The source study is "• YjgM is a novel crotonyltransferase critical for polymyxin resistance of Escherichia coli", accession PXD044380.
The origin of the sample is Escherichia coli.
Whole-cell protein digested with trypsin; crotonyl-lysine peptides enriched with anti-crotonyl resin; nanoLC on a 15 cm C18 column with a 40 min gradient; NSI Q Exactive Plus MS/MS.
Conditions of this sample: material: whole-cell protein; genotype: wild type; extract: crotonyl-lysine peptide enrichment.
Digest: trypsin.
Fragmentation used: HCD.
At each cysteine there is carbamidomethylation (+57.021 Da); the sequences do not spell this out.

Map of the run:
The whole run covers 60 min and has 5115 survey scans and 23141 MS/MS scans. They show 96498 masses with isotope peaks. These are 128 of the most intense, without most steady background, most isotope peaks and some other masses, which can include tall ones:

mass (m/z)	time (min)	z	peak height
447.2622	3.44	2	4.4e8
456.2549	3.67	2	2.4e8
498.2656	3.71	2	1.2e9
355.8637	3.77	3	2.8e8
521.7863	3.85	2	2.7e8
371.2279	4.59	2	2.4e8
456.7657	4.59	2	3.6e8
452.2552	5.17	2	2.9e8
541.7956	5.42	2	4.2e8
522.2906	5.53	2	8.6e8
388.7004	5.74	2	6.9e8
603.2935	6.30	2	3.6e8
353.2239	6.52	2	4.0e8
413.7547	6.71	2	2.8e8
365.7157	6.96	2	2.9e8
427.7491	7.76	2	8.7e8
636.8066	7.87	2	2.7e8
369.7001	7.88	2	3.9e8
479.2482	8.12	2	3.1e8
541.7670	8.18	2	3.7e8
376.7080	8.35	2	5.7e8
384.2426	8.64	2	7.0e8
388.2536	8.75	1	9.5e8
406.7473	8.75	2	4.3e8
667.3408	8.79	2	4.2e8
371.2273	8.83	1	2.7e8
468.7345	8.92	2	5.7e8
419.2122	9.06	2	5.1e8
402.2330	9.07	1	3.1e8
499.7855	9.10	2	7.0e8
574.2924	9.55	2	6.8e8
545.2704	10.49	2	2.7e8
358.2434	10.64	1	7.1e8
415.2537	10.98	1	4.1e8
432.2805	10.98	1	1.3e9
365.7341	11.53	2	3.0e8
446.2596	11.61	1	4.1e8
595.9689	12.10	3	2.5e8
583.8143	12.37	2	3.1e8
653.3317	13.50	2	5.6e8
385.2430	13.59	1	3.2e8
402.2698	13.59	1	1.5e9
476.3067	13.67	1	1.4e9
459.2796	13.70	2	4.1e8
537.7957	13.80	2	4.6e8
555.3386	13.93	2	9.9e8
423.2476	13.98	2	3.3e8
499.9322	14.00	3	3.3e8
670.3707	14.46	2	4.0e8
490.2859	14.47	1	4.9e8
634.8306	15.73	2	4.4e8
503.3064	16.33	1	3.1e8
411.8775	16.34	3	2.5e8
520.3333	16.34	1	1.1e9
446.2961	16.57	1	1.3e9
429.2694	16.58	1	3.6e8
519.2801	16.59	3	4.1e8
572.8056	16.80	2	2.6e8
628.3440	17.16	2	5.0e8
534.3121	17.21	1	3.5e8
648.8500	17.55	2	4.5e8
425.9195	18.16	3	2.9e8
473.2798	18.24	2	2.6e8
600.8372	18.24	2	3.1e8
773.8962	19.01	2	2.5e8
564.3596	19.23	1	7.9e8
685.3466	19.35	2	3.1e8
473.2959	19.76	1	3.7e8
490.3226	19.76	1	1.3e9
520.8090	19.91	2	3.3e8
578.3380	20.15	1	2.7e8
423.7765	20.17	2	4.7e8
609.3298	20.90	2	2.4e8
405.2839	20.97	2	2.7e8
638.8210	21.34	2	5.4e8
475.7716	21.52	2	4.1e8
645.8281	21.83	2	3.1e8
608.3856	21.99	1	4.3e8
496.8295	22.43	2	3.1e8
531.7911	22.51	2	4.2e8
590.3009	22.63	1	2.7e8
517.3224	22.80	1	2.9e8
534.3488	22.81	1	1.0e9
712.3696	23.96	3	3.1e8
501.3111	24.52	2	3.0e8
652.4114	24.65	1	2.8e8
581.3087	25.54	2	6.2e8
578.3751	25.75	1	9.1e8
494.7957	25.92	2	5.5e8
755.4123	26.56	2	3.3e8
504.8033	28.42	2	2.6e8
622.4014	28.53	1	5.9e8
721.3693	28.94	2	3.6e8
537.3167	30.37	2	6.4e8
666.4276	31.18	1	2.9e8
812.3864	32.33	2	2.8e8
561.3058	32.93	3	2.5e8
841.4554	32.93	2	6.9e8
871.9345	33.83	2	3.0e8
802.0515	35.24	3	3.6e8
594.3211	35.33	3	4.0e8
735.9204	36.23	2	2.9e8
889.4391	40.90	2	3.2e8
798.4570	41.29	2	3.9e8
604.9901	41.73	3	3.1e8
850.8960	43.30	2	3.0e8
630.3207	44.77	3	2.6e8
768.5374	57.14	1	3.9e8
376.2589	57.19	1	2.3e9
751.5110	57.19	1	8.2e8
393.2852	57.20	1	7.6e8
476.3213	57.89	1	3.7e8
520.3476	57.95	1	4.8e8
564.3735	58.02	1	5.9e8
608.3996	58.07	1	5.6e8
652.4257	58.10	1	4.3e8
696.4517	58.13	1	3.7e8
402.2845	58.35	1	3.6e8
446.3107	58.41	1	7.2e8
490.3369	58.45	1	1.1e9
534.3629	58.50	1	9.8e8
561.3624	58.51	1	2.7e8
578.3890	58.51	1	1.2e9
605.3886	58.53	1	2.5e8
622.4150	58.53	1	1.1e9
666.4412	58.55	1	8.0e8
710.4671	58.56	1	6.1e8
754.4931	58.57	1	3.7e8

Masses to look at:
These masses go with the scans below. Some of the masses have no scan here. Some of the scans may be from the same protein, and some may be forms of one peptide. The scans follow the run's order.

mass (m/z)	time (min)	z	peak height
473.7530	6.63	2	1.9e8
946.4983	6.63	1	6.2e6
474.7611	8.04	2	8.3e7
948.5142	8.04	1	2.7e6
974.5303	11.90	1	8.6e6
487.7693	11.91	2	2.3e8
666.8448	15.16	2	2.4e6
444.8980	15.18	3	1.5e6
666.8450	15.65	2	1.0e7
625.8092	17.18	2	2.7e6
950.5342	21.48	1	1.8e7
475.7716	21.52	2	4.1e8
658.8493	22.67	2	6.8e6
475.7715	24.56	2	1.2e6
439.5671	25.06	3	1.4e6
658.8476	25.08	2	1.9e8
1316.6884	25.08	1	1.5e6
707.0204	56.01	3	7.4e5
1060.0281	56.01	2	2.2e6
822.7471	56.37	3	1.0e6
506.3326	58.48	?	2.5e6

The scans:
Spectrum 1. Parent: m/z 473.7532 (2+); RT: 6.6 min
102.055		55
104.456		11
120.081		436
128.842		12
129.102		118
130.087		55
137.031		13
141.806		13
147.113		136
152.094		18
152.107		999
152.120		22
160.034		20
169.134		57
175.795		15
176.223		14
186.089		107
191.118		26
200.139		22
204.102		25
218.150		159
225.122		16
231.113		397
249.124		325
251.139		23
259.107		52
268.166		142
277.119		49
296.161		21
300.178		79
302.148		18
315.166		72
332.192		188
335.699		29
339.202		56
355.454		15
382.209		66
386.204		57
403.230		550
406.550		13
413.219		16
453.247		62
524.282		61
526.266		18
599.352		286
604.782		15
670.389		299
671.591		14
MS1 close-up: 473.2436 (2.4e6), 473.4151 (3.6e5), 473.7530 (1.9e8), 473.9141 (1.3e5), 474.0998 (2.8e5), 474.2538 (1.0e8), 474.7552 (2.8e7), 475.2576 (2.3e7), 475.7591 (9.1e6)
Peptide candidates:
- EFAK[+68.0262]ANAK (high, 99%)
From: Large ribosomal subunit protein uL10 (rplJ, P0A7J5)
Fragment matches: y1 at 147.113; y2 at 218.150; y3 at 332.192; y4 at 403.230; y5 at 599.352; y5++ at 300.178; y6 at 670.389; y6++ at 335.699; b2 at 277.119; y1-H2O at 129.102; y1-NH3 at 130.087; y2-H2O at 200.139; y3-NH3 at 315.166; y4-NH3 at 386.204; b2-H2O at 259.107; b4-H2O at 526.266; a1 at 102.055; a2 at 249.124; internal-AN at 186.089; internal-AK[+68.0262] at 268.166; internal-AK[+68.0262]A at 339.202; internal-K[+68.0262]AN at 382.209; internal-AK[+68.0262]AN at 453.247; imm F at 120.081

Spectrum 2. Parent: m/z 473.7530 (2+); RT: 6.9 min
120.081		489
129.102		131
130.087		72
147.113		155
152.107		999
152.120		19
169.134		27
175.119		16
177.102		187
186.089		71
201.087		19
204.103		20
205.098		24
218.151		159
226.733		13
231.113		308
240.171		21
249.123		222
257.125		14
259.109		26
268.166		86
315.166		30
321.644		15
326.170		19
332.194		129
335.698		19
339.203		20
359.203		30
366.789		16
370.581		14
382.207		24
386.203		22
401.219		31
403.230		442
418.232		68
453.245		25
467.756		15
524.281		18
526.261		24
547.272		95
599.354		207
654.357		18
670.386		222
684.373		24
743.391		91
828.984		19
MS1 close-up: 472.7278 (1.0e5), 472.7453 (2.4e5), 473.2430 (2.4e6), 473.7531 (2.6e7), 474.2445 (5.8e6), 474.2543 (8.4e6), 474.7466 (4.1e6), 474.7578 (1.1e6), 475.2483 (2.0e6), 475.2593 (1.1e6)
The same precursor as scan 1 and at about the same time. The peaks in common include scan 1's y1, y2, y3, y4, y5, y6 and y6++.
Peptide candidates:
- EFAK[+68.0262]ANAK (high, 99%)
From: Large ribosomal subunit protein uL10 (rplJ, P0A7J5)
Fragment matches: y1 at 147.113; y2 at 218.151; y3 at 332.194; y4 at 403.230; y5 at 599.354; y6 at 670.386; y6++ at 335.698; y1-H2O at 129.102; y1-NH3 at 130.087; y3-NH3 at 315.166; y4-NH3 at 386.203; b2-H2O at 259.109; a2 at 249.123; internal-AN at 186.089; internal-AK[+68.0262]-CO at 240.171; internal-ANA at 257.125; internal-AK[+68.0262] at 268.166; internal-AK[+68.0262]A at 339.203; internal-K[+68.0262]AN at 382.207; internal-AK[+68.0262]AN at 453.245; imm F at 120.081

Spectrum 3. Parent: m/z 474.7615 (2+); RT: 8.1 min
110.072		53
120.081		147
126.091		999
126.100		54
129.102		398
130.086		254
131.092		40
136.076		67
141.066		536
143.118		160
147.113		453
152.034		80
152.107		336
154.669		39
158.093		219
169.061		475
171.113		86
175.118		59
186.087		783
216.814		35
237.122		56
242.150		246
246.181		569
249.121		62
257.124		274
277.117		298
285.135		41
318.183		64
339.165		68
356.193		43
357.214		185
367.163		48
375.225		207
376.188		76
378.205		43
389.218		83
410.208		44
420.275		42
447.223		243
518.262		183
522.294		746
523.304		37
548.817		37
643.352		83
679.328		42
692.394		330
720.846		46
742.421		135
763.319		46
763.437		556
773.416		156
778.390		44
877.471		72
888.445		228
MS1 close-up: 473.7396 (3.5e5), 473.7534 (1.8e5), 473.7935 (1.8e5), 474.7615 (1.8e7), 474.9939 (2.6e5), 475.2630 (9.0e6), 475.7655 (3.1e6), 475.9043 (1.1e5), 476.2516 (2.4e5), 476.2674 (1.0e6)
Peptide candidates:
- ANAK[+42.0106]FEVK (fairly high, 90%)
From: Large ribosomal subunit protein uL10 (rplJ, P0A7J5)
Fragment matches: y1 at 147.113; y2 at 246.181; y3 at 375.225; y4 at 522.294; y5 at 692.394; y6 at 763.437; y7 at 877.471; b2 at 186.087; b3 at 257.124; y1-H2O at 129.102; y1-NH3 at 130.086; y3-H2O at 357.214; b2-NH3 at 169.061; b4-NH3 at 410.208; a2 at 158.093; internal-AK[+42.0106] at 242.150; internal-FE-CO at 249.121; internal-FE at 277.117; internal-K[+42.0106]F at 318.183; internal-NAK[+42.0106] at 356.193; internal-FEV at 376.188; internal-AK[+42.0106]F at 389.218; internal-K[+42.0106]FE at 447.223; internal-AK[+42.0106]FE at 518.262; imm F at 120.081; imm K(ac)-NH3 at 126.091; imm K(ac) at 143.118

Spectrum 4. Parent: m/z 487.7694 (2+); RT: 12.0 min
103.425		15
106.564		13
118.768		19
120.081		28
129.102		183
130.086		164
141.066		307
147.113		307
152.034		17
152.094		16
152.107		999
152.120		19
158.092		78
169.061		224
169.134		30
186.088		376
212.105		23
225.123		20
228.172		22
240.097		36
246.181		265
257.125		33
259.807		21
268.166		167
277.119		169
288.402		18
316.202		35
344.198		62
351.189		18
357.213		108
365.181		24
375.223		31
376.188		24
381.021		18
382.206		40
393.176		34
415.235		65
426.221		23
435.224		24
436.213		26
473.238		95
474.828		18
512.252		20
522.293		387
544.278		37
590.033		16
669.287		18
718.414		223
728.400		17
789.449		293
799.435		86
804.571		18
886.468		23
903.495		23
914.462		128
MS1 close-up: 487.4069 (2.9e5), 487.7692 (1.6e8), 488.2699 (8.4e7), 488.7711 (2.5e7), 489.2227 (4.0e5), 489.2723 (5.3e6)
Relative to scan 3, this peptide measures about 26.02 Da heavier. Shared peaks include scan 3's b2, b3, y1, y2, y3 and y4. Moved by the same mass: that scan's y5 to 718.414, y6 to 789.449, y7 to 903.495.
Peptide candidates:
- ANAK[+68.0262]FEVK (high, 99%)
From: Large ribosomal subunit protein uL10 (rplJ, P0A7J5)
Fragment matches: y1 at 147.113; y2 at 246.181; y3 at 375.223; y4 at 522.293; y5 at 718.414; y6 at 789.449; y7 at 903.495; b2 at 186.088; b3 at 257.125; b6++ at 365.181; y1-H2O at 129.102; y1-NH3 at 130.086; y2-H2O at 228.172; y3-H2O at 357.213; y7-NH3 at 886.468; b2-NH3 at 169.061; b3-NH3 at 240.097; a2 at 158.092; internal-AK[+68.0262] at 268.166; internal-FE at 277.119; internal-K[+68.0262]F-CO at 316.202; internal-K[+68.0262]F at 344.198; internal-FEV at 376.188; internal-NAK[+68.0262] at 382.206; internal-AK[+68.0262]F at 415.235; internal-K[+68.0262]FE at 473.238; internal-AK[+68.0262]FE at 544.278; imm F at 120.081

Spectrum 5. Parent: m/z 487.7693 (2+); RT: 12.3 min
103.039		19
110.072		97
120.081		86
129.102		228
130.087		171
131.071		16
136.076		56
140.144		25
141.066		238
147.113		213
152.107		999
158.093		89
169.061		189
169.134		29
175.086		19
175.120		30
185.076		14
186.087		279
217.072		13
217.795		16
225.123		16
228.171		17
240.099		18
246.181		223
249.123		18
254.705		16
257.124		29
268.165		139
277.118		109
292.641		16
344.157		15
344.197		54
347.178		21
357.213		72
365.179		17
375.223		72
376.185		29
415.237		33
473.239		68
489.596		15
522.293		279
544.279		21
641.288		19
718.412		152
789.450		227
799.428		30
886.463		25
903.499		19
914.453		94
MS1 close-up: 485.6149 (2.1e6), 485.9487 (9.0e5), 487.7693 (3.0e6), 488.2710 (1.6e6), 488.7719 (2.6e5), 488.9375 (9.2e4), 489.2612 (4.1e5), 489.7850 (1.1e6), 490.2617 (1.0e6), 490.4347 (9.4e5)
The same precursor as scan 4 and at about the same time. The peaks in common include scan 4's b6++, y1, y2, y3, y4, y5, y6 and y7.
Peptide candidates:
- ANAK[+68.0262]FEVK (high, 99%)
From: Large ribosomal subunit protein uL10 (rplJ, P0A7J5)
Fragment matches: y1 at 147.113; y2 at 246.181; y3 at 375.223; y4 at 522.293; y5 at 718.412; y6 at 789.450; y7 at 903.499; b2 at 186.087; b3 at 257.124; b6++ at 365.179; y1-H2O at 129.102; y1-NH3 at 130.087; y2-H2O at 228.171; y3-H2O at 357.213; y7-NH3 at 886.463; b2-NH3 at 169.061; b3-NH3 at 240.099; a2 at 158.093; internal-FE-CO at 249.123; internal-AK[+68.0262] at 268.165; internal-FE at 277.118; internal-K[+68.0262]F at 344.197; internal-FEV at 376.185; internal-AK[+68.0262]F at 415.237; internal-K[+68.0262]FE at 473.239; internal-AK[+68.0262]FE at 544.279; imm F at 120.081

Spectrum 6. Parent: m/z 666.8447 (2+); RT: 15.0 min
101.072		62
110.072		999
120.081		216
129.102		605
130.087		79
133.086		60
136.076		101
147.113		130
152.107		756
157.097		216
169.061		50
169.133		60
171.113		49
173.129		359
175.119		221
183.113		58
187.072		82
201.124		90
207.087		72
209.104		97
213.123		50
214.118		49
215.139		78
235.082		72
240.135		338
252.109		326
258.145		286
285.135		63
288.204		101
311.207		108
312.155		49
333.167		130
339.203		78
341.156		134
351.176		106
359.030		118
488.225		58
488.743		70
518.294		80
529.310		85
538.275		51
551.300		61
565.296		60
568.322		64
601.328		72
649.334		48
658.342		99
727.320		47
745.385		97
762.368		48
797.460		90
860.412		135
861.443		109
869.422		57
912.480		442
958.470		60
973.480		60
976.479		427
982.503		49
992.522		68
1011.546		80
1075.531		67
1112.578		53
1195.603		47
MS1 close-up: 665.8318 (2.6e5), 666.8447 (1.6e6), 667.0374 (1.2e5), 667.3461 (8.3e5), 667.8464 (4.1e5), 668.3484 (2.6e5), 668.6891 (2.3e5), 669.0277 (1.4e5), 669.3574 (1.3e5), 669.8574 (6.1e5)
Peptide candidates:
- GVTVDK[+68.0262]M[+15.9949]TELR (high, 99%)
From: Large ribosomal subunit protein uL10 (rplJ, P0A7J5)
Fragment matches: y1 at 175.119; y2 at 288.204; y4 at 518.294; y5++ at 333.167; y6 at 861.443; y7 at 976.479; y7++ at 488.743; y8++ at 538.275; b2 at 157.097; b3 at 258.145; y5-CH4SO at 601.328; y7-CH4SO at 912.480; y7-H2O at 958.470; y8-CH4SO at 1011.546; b3-H2O at 240.135; b4-H2O at 339.203; a2 at 129.102

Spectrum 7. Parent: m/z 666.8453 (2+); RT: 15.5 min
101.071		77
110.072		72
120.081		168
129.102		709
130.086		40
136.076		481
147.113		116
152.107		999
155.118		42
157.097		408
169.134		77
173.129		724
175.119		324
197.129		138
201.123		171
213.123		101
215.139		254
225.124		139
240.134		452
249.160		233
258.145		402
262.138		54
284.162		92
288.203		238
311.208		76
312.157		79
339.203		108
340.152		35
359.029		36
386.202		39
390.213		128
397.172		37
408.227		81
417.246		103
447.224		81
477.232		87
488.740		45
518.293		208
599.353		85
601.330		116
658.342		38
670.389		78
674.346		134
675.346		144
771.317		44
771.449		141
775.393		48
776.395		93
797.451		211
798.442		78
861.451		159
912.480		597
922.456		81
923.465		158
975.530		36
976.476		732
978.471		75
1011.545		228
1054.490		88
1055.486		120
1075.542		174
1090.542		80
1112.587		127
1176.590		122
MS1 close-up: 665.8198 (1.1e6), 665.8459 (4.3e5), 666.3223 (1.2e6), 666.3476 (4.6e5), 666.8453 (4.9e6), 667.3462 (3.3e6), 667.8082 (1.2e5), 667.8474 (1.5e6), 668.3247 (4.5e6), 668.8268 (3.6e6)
The same precursor as scan 6 and at about the same time. Shared peaks include that scan's b2, b3, y1, y2, y4, y6, y7 and y7++.
Peptide candidates:
- GVTVDK[+68.0262]M[+15.9949]TELR (high, 99%)
From: Large ribosomal subunit protein uL10 (rplJ, P0A7J5)
Fragment matches: y1 at 175.119; y2 at 288.203; y3 at 417.246; y4 at 518.293; y6 at 861.451; y7 at 976.476; y7++ at 488.740; y8 at 1075.542; y9 at 1176.590; b2 at 157.097; b3 at 258.145; y5-CH4SO at 601.330; y6-CH4SO at 797.451; y7-CH4SO at 912.480; y8-CH4SO at 1011.545; y9-CH4SO at 1112.587; b3-H2O at 240.134; b4-H2O at 339.203; a2 at 129.102

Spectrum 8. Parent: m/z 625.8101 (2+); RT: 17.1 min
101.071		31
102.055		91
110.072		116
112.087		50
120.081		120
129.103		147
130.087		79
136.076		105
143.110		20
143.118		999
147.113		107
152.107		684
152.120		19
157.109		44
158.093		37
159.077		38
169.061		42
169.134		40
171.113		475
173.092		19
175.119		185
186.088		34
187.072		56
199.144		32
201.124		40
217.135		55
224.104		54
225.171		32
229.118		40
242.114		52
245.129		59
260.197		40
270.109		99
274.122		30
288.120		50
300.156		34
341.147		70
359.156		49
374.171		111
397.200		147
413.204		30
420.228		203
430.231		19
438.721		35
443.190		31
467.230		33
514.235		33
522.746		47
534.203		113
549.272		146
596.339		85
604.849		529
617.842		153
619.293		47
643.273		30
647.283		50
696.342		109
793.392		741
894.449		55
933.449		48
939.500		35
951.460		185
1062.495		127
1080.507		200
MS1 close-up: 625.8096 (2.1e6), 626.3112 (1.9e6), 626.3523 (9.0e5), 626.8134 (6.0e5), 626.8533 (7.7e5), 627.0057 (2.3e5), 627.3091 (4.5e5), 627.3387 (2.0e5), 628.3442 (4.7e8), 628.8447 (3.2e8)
Peptide candidates:
- AVEGTPFECLK (high, 99%)
From: Large ribosomal subunit protein uL10 (rplJ, P0A7J5)
Fragment matches: y1 at 147.113; y2 at 260.197; y3 at 420.228; y4 at 549.272; y5 at 696.342; y6 at 793.392; y6++ at 397.200; y7 at 894.449; y8 at 951.460; y9 at 1080.507; b2 at 171.113; b3 at 300.156; y1-H2O at 129.103; y1-NH3 at 130.087; y7-H2O++ at 438.721; y8-H2O at 933.449; y8-H2O++ at 467.230; y9-H2O at 1062.495; a2 at 143.118; internal-GT at 159.077; internal-EG-H2O at 169.061; internal-EG at 187.072; internal-VE-CO at 201.124; internal-PF-CO at 217.135; internal-VE at 229.118; internal-PF at 245.129; internal-EGT-H2O at 270.109; internal-CL at 274.122; internal-EGT at 288.120; internal-PFE at 374.171; internal-PFEC at 534.203; internal-PFECL at 647.283; imm E at 102.055; imm F at 120.081

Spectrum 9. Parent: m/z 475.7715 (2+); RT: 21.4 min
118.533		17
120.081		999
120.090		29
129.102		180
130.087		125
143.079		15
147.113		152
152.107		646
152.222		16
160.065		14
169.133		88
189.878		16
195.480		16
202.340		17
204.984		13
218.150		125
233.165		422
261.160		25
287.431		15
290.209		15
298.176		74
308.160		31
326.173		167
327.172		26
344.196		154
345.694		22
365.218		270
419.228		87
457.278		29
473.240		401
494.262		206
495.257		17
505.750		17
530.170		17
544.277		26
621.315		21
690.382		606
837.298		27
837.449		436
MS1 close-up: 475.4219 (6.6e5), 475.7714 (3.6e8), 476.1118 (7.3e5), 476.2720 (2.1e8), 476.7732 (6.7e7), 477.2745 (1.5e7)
Peptide candidates:
- LFK[+68.0262]EFAK (high, 99%)
From: Large ribosomal subunit protein uL10 (rplJ, P0A7J5)
Fragment matches: y1 at 147.113; y2 at 218.150; y3 at 365.218; y4 at 494.262; y5 at 690.382; y5++ at 345.694; y6 at 837.449; y6++ at 419.228; b2 at 261.160; b3 at 457.278; y1-H2O at 129.102; y1-NH3 at 130.087; a2 at 233.165; internal-K[+68.0262]E-CO at 298.176; internal-K[+68.0262]E-H2O at 308.160; internal-K[+68.0262]E at 326.173; internal-FK[+68.0262] at 344.196; internal-FK[+68.0262]E at 473.240; internal-K[+68.0262]EFA at 544.277; imm F at 120.081

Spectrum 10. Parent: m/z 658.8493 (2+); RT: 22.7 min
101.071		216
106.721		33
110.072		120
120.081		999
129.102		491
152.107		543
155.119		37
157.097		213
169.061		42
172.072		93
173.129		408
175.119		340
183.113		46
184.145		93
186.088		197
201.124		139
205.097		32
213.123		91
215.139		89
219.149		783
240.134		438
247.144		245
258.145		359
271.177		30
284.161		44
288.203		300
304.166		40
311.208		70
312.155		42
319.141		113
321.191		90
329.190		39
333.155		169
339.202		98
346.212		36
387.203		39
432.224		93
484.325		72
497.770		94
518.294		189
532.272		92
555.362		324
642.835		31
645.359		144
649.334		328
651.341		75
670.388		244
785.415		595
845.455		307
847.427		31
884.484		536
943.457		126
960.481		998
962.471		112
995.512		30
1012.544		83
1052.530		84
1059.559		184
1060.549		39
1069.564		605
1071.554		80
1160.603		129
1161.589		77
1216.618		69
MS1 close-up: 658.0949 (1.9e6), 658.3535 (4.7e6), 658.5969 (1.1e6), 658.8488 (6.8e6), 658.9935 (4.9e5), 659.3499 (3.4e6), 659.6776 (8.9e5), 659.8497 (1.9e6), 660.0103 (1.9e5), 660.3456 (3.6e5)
Relative to scan 6, this peptide measures about 15.99 Da lighter. Shared peaks include scan 6's b2, b3, y1, y2 and y4. Shifted by that mass: that scan's y6 to 845.455, y7 to 960.481.
Peptide candidates:
- GVTVDK[+68.0262]MTELR (high, 99%)
From: Large ribosomal subunit protein uL10 (rplJ, P0A7J5)
Fragment matches: y1 at 175.119; y2 at 288.203; y4 at 518.294; y5 at 649.334; y6 at 845.455; y7 at 960.481; y8 at 1059.559; y9 at 1160.603; b2 at 157.097; b3 at 258.145; y2-NH3 at 271.177; y7-NH3 at 943.457; b3-H2O at 240.134; b4-H2O at 339.202; b6-NH3 at 651.341; a2 at 129.102

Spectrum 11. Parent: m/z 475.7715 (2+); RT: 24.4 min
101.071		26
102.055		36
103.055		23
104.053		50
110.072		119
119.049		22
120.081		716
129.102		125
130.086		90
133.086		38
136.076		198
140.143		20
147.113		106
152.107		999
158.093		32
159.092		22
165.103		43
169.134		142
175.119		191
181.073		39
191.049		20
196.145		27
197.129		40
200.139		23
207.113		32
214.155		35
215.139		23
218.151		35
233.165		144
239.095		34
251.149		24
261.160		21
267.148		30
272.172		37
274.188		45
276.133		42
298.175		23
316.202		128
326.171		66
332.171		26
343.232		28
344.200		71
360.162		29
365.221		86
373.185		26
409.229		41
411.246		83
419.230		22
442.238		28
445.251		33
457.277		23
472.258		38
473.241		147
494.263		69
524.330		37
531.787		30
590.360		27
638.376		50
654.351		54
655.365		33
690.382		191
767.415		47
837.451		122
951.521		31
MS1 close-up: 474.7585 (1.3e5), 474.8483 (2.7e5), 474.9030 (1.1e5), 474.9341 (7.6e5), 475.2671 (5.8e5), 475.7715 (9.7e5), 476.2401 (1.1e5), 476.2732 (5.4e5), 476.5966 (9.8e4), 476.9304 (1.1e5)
The same precursor as scan 9, but 3 min later. The peaks in common include that scan's b3, y1, y2, y3, y4, y5, y6 and y6++.
Peptide candidates:
- LFK[+68.0262]EFAK (high, 99%)
From: Large ribosomal subunit protein uL10 (rplJ, P0A7J5)
Fragment matches: y1 at 147.113; y2 at 218.151; y3 at 365.221; y4 at 494.263; y5 at 690.382; y6 at 837.451; y6++ at 419.230; b2 at 261.160; b3 at 457.277; y1-H2O at 129.102; y1-NH3 at 130.086; y2-H2O at 200.139; a2 at 233.165; internal-FK[+68.0262]E at 473.241; imm E at 102.055; imm F at 120.081

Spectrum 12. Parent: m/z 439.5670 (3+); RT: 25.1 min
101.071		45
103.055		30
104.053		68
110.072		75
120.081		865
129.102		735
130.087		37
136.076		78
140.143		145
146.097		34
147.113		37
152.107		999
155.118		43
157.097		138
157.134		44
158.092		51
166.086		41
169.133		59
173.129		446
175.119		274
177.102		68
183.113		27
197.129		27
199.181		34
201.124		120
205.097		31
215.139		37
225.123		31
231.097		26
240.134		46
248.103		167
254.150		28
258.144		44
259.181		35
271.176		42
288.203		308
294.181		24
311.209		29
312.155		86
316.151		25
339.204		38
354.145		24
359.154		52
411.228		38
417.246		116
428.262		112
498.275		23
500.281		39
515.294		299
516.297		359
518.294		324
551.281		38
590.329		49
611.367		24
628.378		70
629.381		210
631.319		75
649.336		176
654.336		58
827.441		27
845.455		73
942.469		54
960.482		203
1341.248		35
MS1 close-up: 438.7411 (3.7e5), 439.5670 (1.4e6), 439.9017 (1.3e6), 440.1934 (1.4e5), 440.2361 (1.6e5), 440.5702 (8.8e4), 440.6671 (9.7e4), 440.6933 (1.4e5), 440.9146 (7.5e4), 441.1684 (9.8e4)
Same neutral mass as scan 10, in a different charge state, but 2 min later. The peaks in common include scan 10's b2, b3, y1, y2, y4, y5, y6 and y7.
Peptide candidates:
- GVTVDK[+68.0262]MTELR (high, 99%)
From: Large ribosomal subunit protein uL10 (rplJ, P0A7J5)
Fragment matches: y1 at 175.119; y2 at 288.203; y3 at 417.246; y4 at 518.294; y5 at 649.336; y6 at 845.455; y7 at 960.482; b2 at 157.097; b3 at 258.144; y1-NH3 at 158.092; y2-NH3 at 271.176; y4-H2O at 500.281; y5-H2O at 631.319; y6-H2O at 827.441; y7-H2O at 942.469; b3-H2O at 240.134; b4-H2O at 339.204; a2 at 129.102; internal-TVD at 316.151; imm M at 104.053

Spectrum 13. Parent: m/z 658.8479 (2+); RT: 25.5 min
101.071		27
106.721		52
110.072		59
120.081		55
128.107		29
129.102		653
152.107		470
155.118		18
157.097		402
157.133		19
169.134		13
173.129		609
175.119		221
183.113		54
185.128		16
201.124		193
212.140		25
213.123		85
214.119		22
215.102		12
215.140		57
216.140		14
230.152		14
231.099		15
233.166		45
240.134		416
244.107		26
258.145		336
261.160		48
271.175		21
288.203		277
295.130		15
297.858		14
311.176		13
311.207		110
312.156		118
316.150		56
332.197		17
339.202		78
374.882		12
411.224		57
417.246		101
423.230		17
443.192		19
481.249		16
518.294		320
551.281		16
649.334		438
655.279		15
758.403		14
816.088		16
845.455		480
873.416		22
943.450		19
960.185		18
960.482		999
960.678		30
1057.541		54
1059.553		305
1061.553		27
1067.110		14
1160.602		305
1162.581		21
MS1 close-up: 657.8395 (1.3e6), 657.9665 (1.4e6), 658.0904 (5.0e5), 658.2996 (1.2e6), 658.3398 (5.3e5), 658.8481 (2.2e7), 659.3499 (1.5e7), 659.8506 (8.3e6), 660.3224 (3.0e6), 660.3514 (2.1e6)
The same neutral mass as scan 12, in a different charge state and at about the same time. The peaks in common include that scan's b3, y1, y2, y3, y4, y5, y6 and y7.
Peptide candidates:
- GVTVDK[+68.0262]MTELR (high, 99%)
From: Large ribosomal subunit protein uL10 (rplJ, P0A7J5)
Fragment matches: y1 at 175.119; y2 at 288.203; y3 at 417.246; y4 at 518.294; y5 at 649.334; y6 at 845.455; y6++ at 423.230; y7 at 960.482; y8 at 1059.553; y9 at 1160.602; b2 at 157.097; b3 at 258.145; y2-NH3 at 271.175; y7-NH3 at 943.450; b3-H2O at 240.134; b4-H2O at 339.202; a2 at 129.102; a3 at 230.152; internal-VT-CO at 173.129; internal-VT-H2O at 183.113; internal-VT at 201.124; internal-VD at 215.102; internal-TE at 231.099; internal-DK[+68.0262] at 312.156; internal-TVD at 316.150; internal-VDK[+68.0262] at 411.224

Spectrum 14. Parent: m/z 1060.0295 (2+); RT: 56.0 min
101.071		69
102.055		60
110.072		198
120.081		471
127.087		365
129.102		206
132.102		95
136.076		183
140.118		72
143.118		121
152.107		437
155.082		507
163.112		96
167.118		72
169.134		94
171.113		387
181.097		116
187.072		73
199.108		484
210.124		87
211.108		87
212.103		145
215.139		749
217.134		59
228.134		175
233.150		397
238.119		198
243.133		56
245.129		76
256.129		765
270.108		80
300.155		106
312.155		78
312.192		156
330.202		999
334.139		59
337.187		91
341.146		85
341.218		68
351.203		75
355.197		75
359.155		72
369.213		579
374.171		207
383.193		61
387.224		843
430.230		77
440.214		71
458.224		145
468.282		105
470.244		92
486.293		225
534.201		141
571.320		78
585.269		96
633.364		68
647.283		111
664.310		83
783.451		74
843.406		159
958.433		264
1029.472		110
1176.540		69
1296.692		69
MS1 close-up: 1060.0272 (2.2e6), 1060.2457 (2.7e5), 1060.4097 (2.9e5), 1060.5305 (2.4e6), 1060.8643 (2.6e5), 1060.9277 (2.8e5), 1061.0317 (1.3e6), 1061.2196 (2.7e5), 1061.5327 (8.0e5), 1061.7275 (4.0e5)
Peptide candidates:
- AVEGTPFECLK[+68.0262]DAFVGPTL (fairly high, 90%)
From: Large ribosomal subunit protein uL10 (rplJ, P0A7J5)
Fragment matches: y1 at 132.102; y2 at 233.150; y3 at 330.202; y4 at 387.224; y5 at 486.293; y6 at 633.364; b2 at 171.113; b3 at 300.155; b5 at 458.224; y2-H2O at 215.139; y3-H2O at 312.192; y4-H2O at 369.213; y5-H2O at 468.282; b5-H2O at 440.214; a2 at 143.118; a5 at 430.230; internal-GP-CO at 127.087; internal-GP at 155.082; internal-TP-H2O at 181.097; internal-EG at 187.072; internal-TP at 199.108; internal-PF-CO at 217.134; internal-GTP-H2O at 238.119; internal-PF at 245.129; internal-GTP at 256.129; internal-K[+68.0262]D at 312.155; internal-DAF at 334.139; internal-VGPT at 355.197; internal-PFE at 374.171; internal-K[+68.0262]DA at 383.193; internal-CLK[+68.0262] at 470.244; internal-PFEC at 534.201; internal-CLK[+68.0262]D at 585.269; internal-PFECL at 647.283; internal-PFECLK[+68.0262] at 843.406; imm E at 102.055; imm F at 120.081

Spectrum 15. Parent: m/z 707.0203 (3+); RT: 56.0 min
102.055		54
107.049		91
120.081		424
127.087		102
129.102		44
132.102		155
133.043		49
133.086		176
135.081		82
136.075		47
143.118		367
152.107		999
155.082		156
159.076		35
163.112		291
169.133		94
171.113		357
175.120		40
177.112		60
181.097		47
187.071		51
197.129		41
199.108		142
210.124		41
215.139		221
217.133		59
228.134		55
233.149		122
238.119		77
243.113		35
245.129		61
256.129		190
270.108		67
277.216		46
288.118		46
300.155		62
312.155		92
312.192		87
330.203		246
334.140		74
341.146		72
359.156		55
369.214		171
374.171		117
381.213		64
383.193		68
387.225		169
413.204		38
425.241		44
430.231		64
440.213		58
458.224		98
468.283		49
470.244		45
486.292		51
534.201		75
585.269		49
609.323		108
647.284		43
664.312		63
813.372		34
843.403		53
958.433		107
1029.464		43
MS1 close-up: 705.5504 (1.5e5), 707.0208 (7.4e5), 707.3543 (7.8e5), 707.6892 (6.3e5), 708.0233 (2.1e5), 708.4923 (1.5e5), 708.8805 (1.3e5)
Peptide candidates:
- AVEGTPFECLK[+68.0262]DAFVGPTL (low, 40%)
From: Large ribosomal subunit protein uL10 (rplJ, P0A7J5), if the peptide is right
Fragment matches: y1 at 132.102; y2 at 233.149; y3 at 330.203; y4 at 387.225; y5 at 486.292; b2 at 171.113; b3 at 300.155; b5 at 458.224; y2-H2O at 215.139; y3-H2O at 312.192; y4-H2O at 369.214; y5-H2O at 468.283; b5-H2O at 440.213; b8-H2O at 813.372; a2 at 143.118; a5 at 430.231; internal-GTP-H2O at 238.119; internal-GTP at 256.129; internal-EGT-H2O at 270.108; internal-EGT at 288.118; internal-DAF at 334.140; internal-PFE at 374.171; internal-K[+68.0262]DA at 383.193; internal-LK[+68.0262]D at 425.241; internal-CLK[+68.0262] at 470.244; internal-PFEC at 534.201; internal-CLK[+68.0262]D at 585.269; internal-PFECL at 647.284; internal-PFECLK[+68.0262] at 843.403; imm E at 102.055; imm F at 120.081; imm C(cam) at 133.043

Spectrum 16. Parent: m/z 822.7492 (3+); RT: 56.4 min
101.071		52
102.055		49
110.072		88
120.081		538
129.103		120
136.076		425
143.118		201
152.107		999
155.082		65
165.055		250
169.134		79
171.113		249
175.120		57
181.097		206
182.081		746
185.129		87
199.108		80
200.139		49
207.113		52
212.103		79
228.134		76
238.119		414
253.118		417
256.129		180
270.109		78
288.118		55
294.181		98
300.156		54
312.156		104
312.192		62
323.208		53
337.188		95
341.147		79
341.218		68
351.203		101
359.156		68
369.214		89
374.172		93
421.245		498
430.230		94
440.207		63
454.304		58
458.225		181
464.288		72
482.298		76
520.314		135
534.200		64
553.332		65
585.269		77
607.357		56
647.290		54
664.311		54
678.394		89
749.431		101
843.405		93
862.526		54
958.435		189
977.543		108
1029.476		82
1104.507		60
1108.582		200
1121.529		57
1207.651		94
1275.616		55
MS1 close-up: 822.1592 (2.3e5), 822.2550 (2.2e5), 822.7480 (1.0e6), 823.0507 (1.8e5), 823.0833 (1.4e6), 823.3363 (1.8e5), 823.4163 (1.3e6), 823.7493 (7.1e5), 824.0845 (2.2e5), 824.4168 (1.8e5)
Peptide candidates:
- AVEGTPFECLK[+68.0262]DAFVGPTLIAY (low, 40%)
From: Large ribosomal subunit protein uL10 (rplJ, P0A7J5), if the peptide is right
Fragment matches: y1 at 182.081; y2 at 253.118; b2 at 171.113; b3 at 300.156; b5 at 458.225; b10 at 1104.507; a2 at 143.118; a5 at 430.230; internal-GTP-H2O at 238.119; internal-GTP at 256.129; internal-EGT-H2O at 270.109; internal-EGT at 288.118; internal-PTL-H2O at 294.181; internal-PTL at 312.192; internal-GPTL at 369.214; internal-PFE at 374.172; internal-PFEC at 534.200; internal-CLK[+68.0262]D at 585.269; internal-PFECL at 647.290; internal-PFECLK[+68.0262] at 843.405; imm E at 102.055; imm F at 120.081; imm Y at 136.076

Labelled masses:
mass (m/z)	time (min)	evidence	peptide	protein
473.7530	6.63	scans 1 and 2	EFAK[+68.0262]ANAK	rplJ
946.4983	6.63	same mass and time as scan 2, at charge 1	EFAK[+68.0262]ANAK	rplJ
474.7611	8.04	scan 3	ANAK[+42.0106]FEVK	rplJ
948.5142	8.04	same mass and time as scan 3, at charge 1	ANAK[+42.0106]FEVK	rplJ
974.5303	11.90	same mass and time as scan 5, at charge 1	ANAK[+68.0262]FEVK	rplJ
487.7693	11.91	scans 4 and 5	ANAK[+68.0262]FEVK	rplJ
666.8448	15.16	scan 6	GVTVDK[+68.0262]M[+15.9949]TELR	rplJ
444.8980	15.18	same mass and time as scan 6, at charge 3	GVTVDK[+68.0262]M[+15.9949]TELR	rplJ
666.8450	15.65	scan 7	GVTVDK[+68.0262]M[+15.9949]TELR	rplJ
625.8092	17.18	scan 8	AVEGTPFECLK	rplJ
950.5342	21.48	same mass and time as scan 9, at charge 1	LFK[+68.0262]EFAK	rplJ
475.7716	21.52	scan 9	LFK[+68.0262]EFAK	rplJ
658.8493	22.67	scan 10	GVTVDK[+68.0262]MTELR	rplJ
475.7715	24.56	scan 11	LFK[+68.0262]EFAK	rplJ
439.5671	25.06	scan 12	GVTVDK[+68.0262]MTELR	rplJ
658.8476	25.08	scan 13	GVTVDK[+68.0262]MTELR	rplJ
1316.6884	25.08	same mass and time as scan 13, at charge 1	GVTVDK[+68.0262]MTELR	rplJ
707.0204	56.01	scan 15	AVEGTPFECLK[+68.0262]DAFVGPTL (only a guess)	rplJ, if the peptide is right
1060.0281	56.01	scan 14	AVEGTPFECLK[+68.0262]DAFVGPTL	rplJ
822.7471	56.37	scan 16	AVEGTPFECLK[+68.0262]DAFVGPTLIAY (only a guess)	rplJ, if the peptide is right
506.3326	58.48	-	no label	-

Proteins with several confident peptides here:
- Scans 1, 2, 3, 4, 5, 6, 7, 8, 9, 10, 11, 12, 13 and 14: 6 peptides of Large ribosomal subunit protein uL10 (rplJ, P0A7J5). These scans cover residues 32-42, 63-81 and 95-109 of its 165 residues. Scans 15 and 16 may belong here too.